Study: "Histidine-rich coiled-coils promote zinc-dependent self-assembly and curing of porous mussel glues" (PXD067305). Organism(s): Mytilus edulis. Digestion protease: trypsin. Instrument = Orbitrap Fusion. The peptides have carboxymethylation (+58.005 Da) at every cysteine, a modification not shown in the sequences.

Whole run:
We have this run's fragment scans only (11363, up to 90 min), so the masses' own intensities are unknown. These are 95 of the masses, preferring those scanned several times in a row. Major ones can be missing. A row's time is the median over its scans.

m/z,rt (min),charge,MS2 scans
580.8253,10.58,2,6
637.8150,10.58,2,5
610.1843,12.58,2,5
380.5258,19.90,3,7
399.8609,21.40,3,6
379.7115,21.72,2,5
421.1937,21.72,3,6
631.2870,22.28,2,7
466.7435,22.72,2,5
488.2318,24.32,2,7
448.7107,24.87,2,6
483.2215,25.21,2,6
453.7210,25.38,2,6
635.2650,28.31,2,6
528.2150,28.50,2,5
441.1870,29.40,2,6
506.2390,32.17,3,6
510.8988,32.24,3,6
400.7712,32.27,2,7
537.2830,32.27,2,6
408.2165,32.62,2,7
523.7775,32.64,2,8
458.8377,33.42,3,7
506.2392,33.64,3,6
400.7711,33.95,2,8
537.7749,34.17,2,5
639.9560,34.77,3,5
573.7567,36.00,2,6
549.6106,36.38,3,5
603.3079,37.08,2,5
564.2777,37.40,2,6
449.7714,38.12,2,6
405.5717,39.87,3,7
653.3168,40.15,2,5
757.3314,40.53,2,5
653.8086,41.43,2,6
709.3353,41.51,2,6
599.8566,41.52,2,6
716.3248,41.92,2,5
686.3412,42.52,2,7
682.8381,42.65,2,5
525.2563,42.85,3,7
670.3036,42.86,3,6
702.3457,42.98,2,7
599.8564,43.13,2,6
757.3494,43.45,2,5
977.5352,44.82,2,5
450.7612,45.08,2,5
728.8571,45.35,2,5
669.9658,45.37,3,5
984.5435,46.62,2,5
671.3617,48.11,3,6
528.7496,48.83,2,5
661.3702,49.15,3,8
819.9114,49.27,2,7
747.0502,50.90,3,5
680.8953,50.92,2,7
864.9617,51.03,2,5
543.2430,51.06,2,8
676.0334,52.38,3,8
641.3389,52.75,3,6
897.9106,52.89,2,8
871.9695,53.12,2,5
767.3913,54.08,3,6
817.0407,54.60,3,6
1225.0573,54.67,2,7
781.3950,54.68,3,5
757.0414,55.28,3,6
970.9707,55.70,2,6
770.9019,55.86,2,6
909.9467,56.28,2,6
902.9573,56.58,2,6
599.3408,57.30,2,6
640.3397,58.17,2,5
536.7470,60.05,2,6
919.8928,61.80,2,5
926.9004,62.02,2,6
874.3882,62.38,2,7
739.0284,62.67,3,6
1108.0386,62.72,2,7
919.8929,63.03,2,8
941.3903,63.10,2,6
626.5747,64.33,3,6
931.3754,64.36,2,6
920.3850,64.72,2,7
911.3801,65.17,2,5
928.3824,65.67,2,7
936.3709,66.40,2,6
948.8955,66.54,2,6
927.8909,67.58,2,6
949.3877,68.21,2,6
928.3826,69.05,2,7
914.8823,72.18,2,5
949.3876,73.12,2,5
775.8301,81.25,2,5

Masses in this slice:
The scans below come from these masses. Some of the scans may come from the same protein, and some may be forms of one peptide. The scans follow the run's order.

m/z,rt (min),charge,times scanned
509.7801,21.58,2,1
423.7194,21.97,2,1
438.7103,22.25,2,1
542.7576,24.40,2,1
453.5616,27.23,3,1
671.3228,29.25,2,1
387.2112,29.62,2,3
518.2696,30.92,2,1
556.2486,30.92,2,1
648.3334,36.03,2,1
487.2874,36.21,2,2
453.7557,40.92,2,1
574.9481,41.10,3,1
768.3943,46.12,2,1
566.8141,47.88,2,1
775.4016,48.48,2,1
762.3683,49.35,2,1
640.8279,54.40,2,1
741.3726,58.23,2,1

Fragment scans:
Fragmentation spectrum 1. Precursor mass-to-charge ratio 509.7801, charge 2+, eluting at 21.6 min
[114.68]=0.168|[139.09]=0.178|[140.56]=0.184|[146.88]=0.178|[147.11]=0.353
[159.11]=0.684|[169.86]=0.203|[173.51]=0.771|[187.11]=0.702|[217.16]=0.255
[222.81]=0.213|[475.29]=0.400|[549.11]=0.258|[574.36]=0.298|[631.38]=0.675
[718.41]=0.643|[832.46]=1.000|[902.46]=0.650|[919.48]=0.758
Best candidate: VSNSGVQTVK (very high)
Protein: Uncharacterized protein (MEDL_48358, A0A8S3TQ41)
Peaks accounted for: 147.11 y1, 159.11 a2, 187.11 b2, 475.29 y4, 574.36 y5, 631.38 y6, 718.41 y7, 832.46 y8, 902.46 y9-NH3, 919.48 y9

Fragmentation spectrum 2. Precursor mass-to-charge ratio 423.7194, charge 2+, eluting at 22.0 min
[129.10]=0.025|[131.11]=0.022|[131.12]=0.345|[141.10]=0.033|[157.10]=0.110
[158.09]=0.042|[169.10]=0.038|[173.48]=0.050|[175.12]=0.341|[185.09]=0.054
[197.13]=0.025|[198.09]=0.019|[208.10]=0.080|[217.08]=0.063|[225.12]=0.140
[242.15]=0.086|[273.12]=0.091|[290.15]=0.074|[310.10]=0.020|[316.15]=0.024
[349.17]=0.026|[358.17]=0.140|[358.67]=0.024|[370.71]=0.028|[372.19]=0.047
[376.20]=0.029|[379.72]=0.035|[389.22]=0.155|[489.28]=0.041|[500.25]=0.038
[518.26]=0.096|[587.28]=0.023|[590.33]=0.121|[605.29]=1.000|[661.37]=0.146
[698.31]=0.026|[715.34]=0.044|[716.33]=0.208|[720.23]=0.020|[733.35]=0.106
Best candidate: LQSEVDR (very high)
Protein: Uncharacterized protein (MEDL_48358, A0A8S3TQ41)
Peaks accounted for: 158.09 y1-NH3, 175.12 y1, 217.08 SE internal, 225.12 b2-NH3, 242.15 b2, 273.12 y2-NH3, 290.15 y2, 316.15 SEV internal, 358.17 y6-H2O++, 372.19 y3-NH3, 389.22 y3, 500.25 y4-H2O, 518.26 y4, 587.28 y5-H2O, 605.29 y5, 715.34 y6-H2O, 716.33 y6-NH3, 733.35 y6

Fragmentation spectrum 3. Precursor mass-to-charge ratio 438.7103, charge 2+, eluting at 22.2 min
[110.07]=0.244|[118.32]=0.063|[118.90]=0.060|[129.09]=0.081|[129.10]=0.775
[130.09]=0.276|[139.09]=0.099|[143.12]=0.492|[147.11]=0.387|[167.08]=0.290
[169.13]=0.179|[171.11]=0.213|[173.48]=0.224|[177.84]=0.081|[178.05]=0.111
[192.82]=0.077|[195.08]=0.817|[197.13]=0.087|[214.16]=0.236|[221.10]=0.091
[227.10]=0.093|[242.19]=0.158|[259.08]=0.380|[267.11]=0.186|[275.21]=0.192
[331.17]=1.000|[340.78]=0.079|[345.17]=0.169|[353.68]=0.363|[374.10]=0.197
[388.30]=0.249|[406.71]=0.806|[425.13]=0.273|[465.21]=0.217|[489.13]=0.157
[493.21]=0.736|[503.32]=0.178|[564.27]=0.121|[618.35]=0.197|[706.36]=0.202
Best candidate: [Gln->pyro-Glu]-QM[Oxidation]DDLKK (very high)
Protein: Uncharacterized protein (MEDL_48358, A0A8S3TQ41)
Peaks accounted for: 129.10 y1-H2O, 130.09 y1-NH3, 147.11 y1, 195.08 b2-CH4SO, 259.08 b2, 275.21 y2, 374.10 b3, 388.30 y3, 406.71 precursor-CH4SO++, 425.13 b4-CH4SO, 489.13 b4, 503.32 y4, 618.35 y5

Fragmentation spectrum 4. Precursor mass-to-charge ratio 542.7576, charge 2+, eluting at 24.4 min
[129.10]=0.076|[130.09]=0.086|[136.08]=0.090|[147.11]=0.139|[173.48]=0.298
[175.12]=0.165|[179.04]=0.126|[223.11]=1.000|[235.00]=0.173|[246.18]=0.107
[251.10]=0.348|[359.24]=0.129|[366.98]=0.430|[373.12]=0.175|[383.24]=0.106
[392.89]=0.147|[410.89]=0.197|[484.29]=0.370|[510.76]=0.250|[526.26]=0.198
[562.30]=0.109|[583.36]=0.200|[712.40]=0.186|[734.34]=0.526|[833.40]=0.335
Best candidate: [Gln->pyro-Glu]-QNM[Oxidation]EVTHVK (high)
Protein: Uncharacterized protein (MEDL_48358, A0A8S3TQ41)
Peaks accounted for: 129.10 y1-H2O, 130.09 y1-NH3, 147.11 y1, 246.18 y2, 373.12 b3, 383.24 y3, 484.29 y4, 510.76 precursor-CH4SO++, 583.36 y5, 712.40 y6

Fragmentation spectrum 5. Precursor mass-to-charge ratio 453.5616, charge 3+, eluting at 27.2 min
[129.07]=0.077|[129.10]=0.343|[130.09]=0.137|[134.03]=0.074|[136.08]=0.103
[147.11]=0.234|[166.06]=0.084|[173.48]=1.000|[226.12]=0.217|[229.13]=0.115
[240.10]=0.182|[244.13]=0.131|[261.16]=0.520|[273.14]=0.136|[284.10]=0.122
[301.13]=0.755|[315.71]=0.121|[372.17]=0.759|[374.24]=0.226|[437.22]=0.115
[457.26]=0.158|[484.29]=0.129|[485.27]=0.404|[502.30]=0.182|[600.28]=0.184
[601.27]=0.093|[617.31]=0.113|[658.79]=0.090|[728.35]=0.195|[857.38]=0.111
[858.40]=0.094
Best candidate: YHAIDQEQINK (very high)
Protein: Uncharacterized protein (MEDL_48358, A0A8S3TQ41)
Peaks accounted for: 129.10 y1-H2O, 130.09 y1-NH3, 136.08 Imm-Y, 147.11 y1, 244.13 y2-NH3, 261.16 y2, 273.14 a2, 301.13 b2, 372.17 b3, 374.24 y3, 437.22 HAID internal, 484.29 y4-H2O, 485.27 y4-NH3, 502.30 y4, 600.28 b5, 728.35 b6, 857.38 b7

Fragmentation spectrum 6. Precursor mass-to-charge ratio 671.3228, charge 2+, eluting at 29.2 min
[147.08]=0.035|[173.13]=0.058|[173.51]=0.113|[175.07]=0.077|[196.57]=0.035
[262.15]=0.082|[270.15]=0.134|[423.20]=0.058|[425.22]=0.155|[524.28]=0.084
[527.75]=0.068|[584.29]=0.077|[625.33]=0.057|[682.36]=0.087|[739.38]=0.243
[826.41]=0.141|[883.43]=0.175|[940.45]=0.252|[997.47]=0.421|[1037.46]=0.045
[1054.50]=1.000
Best candidate: SSIGGGGSGGTVYSR (very high)
Protein: Uncharacterized protein (MEDL_48358, A0A8S3TQ41)
Peaks accounted for: 147.08 a2, 175.07 b2, 262.15 y2, 270.15 b3-H2O, 425.22 y3, 524.28 y4, 527.75 y12++, 584.29 y13++, 625.33 y5, 682.36 y6, 739.38 y7, 826.41 y8, 883.43 y9, 940.45 y10, 997.47 y11, 1037.46 y12-NH3, 1054.50 y12

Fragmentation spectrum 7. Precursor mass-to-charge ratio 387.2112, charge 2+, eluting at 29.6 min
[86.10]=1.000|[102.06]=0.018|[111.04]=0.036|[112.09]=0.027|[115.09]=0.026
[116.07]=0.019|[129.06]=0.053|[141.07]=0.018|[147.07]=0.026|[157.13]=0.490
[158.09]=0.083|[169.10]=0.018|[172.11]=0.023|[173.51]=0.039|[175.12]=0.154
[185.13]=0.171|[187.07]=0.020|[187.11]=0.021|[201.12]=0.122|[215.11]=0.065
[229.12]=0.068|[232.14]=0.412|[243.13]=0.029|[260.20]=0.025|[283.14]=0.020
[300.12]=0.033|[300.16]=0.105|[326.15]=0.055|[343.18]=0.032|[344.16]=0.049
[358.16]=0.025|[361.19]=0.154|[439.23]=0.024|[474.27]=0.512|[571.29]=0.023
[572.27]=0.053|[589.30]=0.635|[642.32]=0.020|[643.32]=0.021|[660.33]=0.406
Best candidate: LADLEGR (very high)
Protein: Uncharacterized protein (MEDL_48358, A0A8S3TQ41)
Peaks accounted for: 86.10 Imm-L/I, 102.06 Imm-E, 112.09 Imm-R-NH3, 157.13 a2, 158.09 y1-NH3, 175.12 y1, 185.13 b2, 187.07 AD internal, 201.12 DL-CO internal, 215.11 y2-NH3, 229.12 DL internal, 232.14 y2, 243.13 LE internal, 300.16 b3, 343.18 y3-H2O, 344.16 y3-NH3, 358.16 DLE internal, 361.19 y3, 474.27 y4, 571.29 y5-H2O, 572.27 y5-NH3, 589.30 y5, 642.32 y6-H2O, 660.33 y6

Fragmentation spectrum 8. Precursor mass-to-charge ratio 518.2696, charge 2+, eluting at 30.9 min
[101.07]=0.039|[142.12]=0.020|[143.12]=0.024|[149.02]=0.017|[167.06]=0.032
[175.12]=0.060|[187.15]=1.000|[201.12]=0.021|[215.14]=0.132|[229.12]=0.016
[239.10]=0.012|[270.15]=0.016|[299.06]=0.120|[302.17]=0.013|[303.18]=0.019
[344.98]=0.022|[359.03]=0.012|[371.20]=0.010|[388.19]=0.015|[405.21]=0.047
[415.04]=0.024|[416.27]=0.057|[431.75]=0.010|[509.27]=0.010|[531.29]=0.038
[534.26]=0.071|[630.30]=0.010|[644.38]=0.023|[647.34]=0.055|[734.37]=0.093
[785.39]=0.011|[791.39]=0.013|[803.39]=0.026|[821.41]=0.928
Best candidate: TISSLETER (very high)
Protein: Uncharacterized protein (MEDL_48358, A0A8S3TQ41)
Peaks accounted for: 175.12 y1, 187.15 a2, 201.12 IS internal, 215.14 b2, 302.17 b3, 371.20 b4-H2O, 388.19 y3-NH3, 405.21 y3, 509.27 precursor-H2O++, 534.26 y4, 647.34 y5, 734.37 y6, 803.39 y7-H2O, 821.41 y7

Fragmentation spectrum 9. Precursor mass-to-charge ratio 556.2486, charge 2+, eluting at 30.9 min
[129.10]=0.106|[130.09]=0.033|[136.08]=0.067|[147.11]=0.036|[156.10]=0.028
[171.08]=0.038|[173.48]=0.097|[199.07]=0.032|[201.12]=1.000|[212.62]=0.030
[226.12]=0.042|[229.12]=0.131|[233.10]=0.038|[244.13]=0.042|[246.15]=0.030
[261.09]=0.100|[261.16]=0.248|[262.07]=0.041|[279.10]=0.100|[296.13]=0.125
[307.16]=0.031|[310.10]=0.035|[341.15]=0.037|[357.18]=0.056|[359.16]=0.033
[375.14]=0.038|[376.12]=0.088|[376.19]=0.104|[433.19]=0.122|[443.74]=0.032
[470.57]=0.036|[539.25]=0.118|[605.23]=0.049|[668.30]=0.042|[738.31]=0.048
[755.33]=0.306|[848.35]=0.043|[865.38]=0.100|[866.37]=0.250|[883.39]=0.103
Best candidate: DIQSEYDNK (very high)
Protein: Uncharacterized protein (MEDL_48358, A0A8S3TQ41)
Peaks accounted for: 129.10 y1-H2O, 130.09 y1-NH3, 136.08 Imm-Y, 147.11 y1, 201.12 a2, 229.12 b2, 244.13 y2-NH3, 261.16 y2, 279.10 YD internal, 357.18 b3, 359.16 y3-NH3, 376.19 y3, 433.19 y7-H2O++, 539.25 y4, 668.30 y5, 738.31 y6-NH3, 755.33 y6, 865.38 y7-H2O, 866.37 y7-NH3, 883.39 y7

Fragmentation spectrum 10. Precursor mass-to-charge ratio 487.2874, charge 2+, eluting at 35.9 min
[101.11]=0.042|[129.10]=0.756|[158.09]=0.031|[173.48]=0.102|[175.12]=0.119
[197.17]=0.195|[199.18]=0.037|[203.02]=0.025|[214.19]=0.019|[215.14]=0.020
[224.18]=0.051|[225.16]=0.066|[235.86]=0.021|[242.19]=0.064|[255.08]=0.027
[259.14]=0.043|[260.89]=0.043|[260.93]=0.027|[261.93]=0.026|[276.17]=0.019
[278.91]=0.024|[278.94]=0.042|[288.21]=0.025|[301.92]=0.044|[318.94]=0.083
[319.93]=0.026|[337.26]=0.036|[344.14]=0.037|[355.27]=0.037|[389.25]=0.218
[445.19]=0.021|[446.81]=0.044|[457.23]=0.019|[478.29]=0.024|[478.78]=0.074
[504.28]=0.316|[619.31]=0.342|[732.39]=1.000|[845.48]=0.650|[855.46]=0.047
Best candidate: KLIDDLTR (very high)
Protein: Uncharacterized protein (MEDL_48358, A0A8S3TQ41)
Peaks accounted for: 101.11 a1, 158.09 y1-NH3, 175.12 y1, 214.19 a2, 215.14 LT internal, 224.18 b2-H2O, 225.16 b2-NH3, 242.19 b2, 259.14 y2-NH3, 276.17 y2, 337.26 b3-H2O, 344.14 IDD internal, 355.27 b3, 389.25 y3, 445.19 DDLT internal, 457.23 LIDD internal, 478.29 precursor-H2O++, 478.78 precursor-NH3++, 504.28 y4, 619.31 y5, 732.39 y6, 845.48 y7

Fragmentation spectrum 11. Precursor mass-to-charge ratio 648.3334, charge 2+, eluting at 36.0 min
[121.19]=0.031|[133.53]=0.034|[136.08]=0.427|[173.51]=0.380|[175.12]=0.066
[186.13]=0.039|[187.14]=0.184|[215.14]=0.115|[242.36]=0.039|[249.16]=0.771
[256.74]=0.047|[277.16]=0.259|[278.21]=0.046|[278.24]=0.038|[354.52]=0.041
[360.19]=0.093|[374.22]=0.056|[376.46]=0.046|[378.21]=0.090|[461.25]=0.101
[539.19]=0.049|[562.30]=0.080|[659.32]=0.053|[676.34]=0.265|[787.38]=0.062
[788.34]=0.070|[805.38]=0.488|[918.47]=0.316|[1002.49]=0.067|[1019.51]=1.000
Best candidate: YITLENTSAQR (very high)
Protein: Uncharacterized protein (MEDL_48358, A0A8S3TQ41)
Peaks accounted for: 136.08 Imm-Y, 175.12 y1, 187.14 IT-CO internal, 215.14 IT internal, 249.16 a2, 277.16 b2, 360.19 b3-H2O, 374.22 y3, 378.21 b3, 461.25 y4, 562.30 y5, 659.32 y6-NH3, 676.34 y6, 787.38 y7-H2O, 805.38 y7, 918.47 y8, 1002.49 y9-NH3, 1019.51 y9

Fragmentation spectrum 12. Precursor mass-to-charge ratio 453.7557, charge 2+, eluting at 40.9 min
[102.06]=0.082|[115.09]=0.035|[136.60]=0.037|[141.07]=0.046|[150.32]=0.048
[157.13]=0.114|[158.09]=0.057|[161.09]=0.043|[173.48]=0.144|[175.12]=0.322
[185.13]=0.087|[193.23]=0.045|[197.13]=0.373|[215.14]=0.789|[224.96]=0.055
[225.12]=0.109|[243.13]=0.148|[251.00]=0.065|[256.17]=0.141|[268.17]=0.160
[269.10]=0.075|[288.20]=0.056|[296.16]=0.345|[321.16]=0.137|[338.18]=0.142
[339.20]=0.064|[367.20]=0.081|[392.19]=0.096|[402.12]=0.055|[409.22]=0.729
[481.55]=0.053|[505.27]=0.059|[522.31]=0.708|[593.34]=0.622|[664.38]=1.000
Best candidate: ELAALAYR (very high)
Protein: Uncharacterized protein (MEDL_48358, A0A8S3TQ41)
Peaks accounted for: 102.06 a1, 157.13 LA-CO internal, 158.09 y1-NH3, 175.12 y1, 185.13 LA internal, 215.14 a2, 225.12 b2-H2O, 243.13 b2, 256.17 LAA internal, 296.16 b3-H2O, 321.16 y2-NH3, 338.18 y2, 367.20 b4-H2O, 392.19 y3-NH3, 409.22 y3, 522.31 y4, 593.34 y5, 664.38 y6

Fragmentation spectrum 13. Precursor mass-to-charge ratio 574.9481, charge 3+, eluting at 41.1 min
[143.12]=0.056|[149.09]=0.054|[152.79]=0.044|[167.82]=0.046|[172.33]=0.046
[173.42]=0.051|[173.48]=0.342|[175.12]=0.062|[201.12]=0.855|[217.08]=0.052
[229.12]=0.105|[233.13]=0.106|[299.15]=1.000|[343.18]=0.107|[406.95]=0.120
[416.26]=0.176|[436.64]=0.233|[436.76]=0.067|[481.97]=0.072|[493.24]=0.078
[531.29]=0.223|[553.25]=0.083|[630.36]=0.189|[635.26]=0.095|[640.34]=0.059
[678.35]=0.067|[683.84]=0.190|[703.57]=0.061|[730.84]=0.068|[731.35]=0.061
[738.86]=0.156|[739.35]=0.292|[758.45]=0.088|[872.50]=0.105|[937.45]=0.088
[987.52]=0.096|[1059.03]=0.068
Against scan 9, this peptide measures about 611.34 Da heavier. The peaks in common include that scan's b2. Moved by the same mass: that scan's y1 to 758.45 (y6 here), y2 to 872.50 (y7 here), y3 to 987.52 (y8 here).
Best candidate: DIQSEYDNKVDQLR (very high)
Protein: Uncharacterized protein (MEDL_48358, A0A8S3TQ41)
Peaks accounted for: 175.12 y1, 201.12 a2, 217.08 SE internal, 229.12 b2, 416.26 y3, 436.76 y7++, 531.29 y4, 630.36 y5, 683.84 y11++, 738.86 y12-H2O++, 739.35 y12-NH3++, 758.45 y6, 872.50 y7, 987.52 y8

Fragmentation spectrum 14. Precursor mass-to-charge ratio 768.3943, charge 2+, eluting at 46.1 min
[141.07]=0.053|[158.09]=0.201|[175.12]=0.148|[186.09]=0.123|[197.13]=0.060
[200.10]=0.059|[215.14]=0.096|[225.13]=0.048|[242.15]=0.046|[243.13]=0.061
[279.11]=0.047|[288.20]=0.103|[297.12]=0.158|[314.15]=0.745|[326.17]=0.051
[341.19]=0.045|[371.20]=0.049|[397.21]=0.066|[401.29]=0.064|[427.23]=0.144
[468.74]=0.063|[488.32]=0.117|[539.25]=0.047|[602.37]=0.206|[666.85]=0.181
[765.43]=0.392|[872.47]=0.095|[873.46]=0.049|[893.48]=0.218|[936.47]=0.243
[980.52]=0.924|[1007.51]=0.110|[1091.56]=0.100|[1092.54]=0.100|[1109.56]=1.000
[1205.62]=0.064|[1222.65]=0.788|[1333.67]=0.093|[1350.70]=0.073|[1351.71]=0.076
Best candidate: NAQLESQYNSLLR (very high)
Protein: Uncharacterized protein (MEDL_48358, A0A8S3TQ41)
Peaks accounted for: 158.09 a2, 175.12 y1, 186.09 b2, 200.10 AQ internal, 215.14 LE-CO internal, 225.13 LE-H2O internal, 242.15 QL internal, 243.13 LE internal, 288.20 y2, 297.12 b3-NH3, 314.15 b3, 371.20 QLE internal, 401.29 y3, 427.23 b4, 488.32 y4, 539.25 b5-NH3, 602.37 y5, 666.85 y11-H2O++, 765.43 y6, 893.48 y7, 980.52 y8, 1091.56 y9-H2O, 1092.54 y9-NH3, 1109.56 y9, 1205.62 y10-NH3, 1222.65 y10, 1333.67 y11-NH3, 1350.70 y11, 1351.71 y11 13C

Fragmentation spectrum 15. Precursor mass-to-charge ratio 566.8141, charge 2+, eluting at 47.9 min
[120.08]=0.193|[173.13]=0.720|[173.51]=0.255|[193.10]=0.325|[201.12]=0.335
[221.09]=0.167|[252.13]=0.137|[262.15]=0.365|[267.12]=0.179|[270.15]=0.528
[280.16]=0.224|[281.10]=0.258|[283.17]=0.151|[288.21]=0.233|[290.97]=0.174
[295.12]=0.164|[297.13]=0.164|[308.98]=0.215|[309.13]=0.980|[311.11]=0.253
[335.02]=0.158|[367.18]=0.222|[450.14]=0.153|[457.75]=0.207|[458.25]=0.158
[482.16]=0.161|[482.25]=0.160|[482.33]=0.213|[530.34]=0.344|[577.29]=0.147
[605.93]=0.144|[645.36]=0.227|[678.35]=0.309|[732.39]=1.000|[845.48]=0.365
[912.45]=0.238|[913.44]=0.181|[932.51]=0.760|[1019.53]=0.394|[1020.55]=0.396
Best candidate: LSSLSDIELR (very high)
Protein: TRIM56 (MEDL_66940, A0A8S3VDC5)
Peaks accounted for: 173.13 a2, 201.12 b2, 270.15 b3-H2O, 288.21 y2, 457.75 y8-H2O++, 458.25 y8-NH3++, 530.34 y4, 645.36 y5, 732.39 y6, 845.48 y7, 932.51 y8, 1019.53 y9

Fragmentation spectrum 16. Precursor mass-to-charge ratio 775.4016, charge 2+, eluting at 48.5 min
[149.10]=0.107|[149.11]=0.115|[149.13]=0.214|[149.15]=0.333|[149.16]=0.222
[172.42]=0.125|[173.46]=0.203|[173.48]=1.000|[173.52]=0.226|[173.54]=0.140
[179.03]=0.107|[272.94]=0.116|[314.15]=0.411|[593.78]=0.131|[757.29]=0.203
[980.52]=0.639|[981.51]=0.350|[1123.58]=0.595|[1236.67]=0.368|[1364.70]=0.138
Best candidate: NAQLE[Methyl]SQYNSLLR (low)
Protein: Uncharacterized protein (MEDL_48358, A0A8S3TQ41), if the peptide is right
Peaks accounted for: 314.15 b3, 980.52 y8, 1123.58 y9, 1236.67 y10

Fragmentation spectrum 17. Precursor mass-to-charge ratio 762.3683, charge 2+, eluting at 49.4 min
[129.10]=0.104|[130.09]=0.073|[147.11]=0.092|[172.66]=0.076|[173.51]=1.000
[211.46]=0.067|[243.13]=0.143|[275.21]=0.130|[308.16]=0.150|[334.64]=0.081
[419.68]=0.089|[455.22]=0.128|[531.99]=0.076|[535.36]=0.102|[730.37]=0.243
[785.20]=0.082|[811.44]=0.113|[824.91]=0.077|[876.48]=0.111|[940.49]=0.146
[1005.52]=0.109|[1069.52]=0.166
Best candidate: [Gln->pyro-Glu]-QTLEEEM[Oxidation]EFLKK (very high)
Protein: Uncharacterized protein (MEDL_48358, A0A8S3TQ41)
Peaks accounted for: 129.10 y1-H2O, 130.09 y1-NH3, 147.11 y1, 275.21 y2, 308.16 b3-H2O, 455.22 b4, 535.36 y4, 730.37 precursor-CH4SO++, 811.44 y6, 876.48 y7-CH4SO, 940.49 y7, 1005.52 y8-CH4SO, 1069.52 y8

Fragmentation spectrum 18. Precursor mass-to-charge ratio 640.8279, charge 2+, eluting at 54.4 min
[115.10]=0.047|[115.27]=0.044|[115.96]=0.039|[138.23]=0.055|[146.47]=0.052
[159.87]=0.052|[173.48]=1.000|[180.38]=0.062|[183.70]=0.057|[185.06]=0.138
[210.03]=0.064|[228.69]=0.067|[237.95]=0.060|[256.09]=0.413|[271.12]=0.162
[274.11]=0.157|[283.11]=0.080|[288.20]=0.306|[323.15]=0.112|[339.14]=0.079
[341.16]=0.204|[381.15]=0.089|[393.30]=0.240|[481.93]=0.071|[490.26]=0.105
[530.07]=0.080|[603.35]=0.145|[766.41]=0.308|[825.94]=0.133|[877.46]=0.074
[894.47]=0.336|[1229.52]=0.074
Best candidate: DSAIQYISDIR (very high)
Protein: TRIM56 (MEDL_66940, A0A8S3VDC5)
Peaks accounted for: 185.06 b2-H2O, 256.09 b3-H2O, 274.11 b3, 288.20 y2, 490.26 y4, 603.35 y5, 766.41 y6, 894.47 y7

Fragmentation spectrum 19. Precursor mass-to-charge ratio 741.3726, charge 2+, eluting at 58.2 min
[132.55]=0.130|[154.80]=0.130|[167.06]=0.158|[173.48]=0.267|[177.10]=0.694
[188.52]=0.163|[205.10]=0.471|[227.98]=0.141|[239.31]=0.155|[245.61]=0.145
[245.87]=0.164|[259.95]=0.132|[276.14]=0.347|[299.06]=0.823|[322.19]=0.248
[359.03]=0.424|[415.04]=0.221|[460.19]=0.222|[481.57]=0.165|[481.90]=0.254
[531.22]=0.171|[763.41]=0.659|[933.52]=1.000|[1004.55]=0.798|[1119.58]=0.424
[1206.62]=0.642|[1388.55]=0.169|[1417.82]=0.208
Best candidate: GFASDAGINDLVFR (very high)
Protein: Uncharacterized protein (MEDL_48358, A0A8S3TQ41)
Peaks accounted for: 177.10 a2, 205.10 b2, 276.14 b3, 322.19 y2, 460.19 b5-H2O, 531.22 b6-H2O, 763.41 y6, 933.52 y8, 1004.55 y9, 1119.58 y10, 1206.62 y11

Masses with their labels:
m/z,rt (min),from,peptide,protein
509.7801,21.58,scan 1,VSNSGVQTVK,Uncharacterized protein (A0A8S3TQ41)
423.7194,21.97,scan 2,LQSEVDR,Uncharacterized protein (A0A8S3TQ41)
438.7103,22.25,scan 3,[Gln->pyro-Glu]-QM[Oxidation]DDLKK,Uncharacterized protein (A0A8S3TQ41)
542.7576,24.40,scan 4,[Gln->pyro-Glu]-QNM[Oxidation]EVTHVK,Uncharacterized protein (A0A8S3TQ41)
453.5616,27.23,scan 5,YHAIDQEQINK,Uncharacterized protein (A0A8S3TQ41)
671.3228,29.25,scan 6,SSIGGGGSGGTVYSR,Uncharacterized protein (A0A8S3TQ41)
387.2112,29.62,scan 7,LADLEGR,Uncharacterized protein (A0A8S3TQ41)
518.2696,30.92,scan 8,TISSLETER,Uncharacterized protein (A0A8S3TQ41)
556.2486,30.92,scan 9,DIQSEYDNK,Uncharacterized protein (A0A8S3TQ41)
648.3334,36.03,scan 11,YITLENTSAQR,Uncharacterized protein (A0A8S3TQ41)
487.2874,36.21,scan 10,KLIDDLTR,Uncharacterized protein (A0A8S3TQ41)
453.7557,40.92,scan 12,ELAALAYR,Uncharacterized protein (A0A8S3TQ41)
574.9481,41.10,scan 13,DIQSEYDNKVDQLR,Uncharacterized protein (A0A8S3TQ41)
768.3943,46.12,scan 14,NAQLESQYNSLLR,Uncharacterized protein (A0A8S3TQ41)
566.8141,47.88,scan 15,LSSLSDIELR,TRIM56 (A0A8S3VDC5)
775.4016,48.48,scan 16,NAQLE[Methyl]SQYNSLLR (only a guess),"Uncharacterized protein (A0A8S3TQ41), if the peptide is right"
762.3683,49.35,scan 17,[Gln->pyro-Glu]-QTLEEEM[Oxidation]EFLKK,Uncharacterized protein (A0A8S3TQ41)
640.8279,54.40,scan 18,DSAIQYISDIR,TRIM56 (A0A8S3VDC5)
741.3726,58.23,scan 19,GFASDAGINDLVFR,Uncharacterized protein (A0A8S3TQ41)

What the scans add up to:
- Scans 1, 2, 3, 4, 5, 6, 7, 8, 9, 10, 11, 12, 13, 14, 17 and 19: 16 peptides of Uncharacterized protein (MEDL_48358, A0A8S3TQ41). These scans cover residues 55-69, 92-101, 166-173, 195-212, 230-238, 248-254, 274-285, 293-300, 320-333, 354-362, 379-398, 1223-1233 and 1274-1287 of its 1320 residues. Scan 16 may belong here too.
- Scans 15 and 18: 2 peptides of TRIM56 (MEDL_66940, A0A8S3VDC5). These scans cover residues 461-471 and 535-544 of its 694 residues.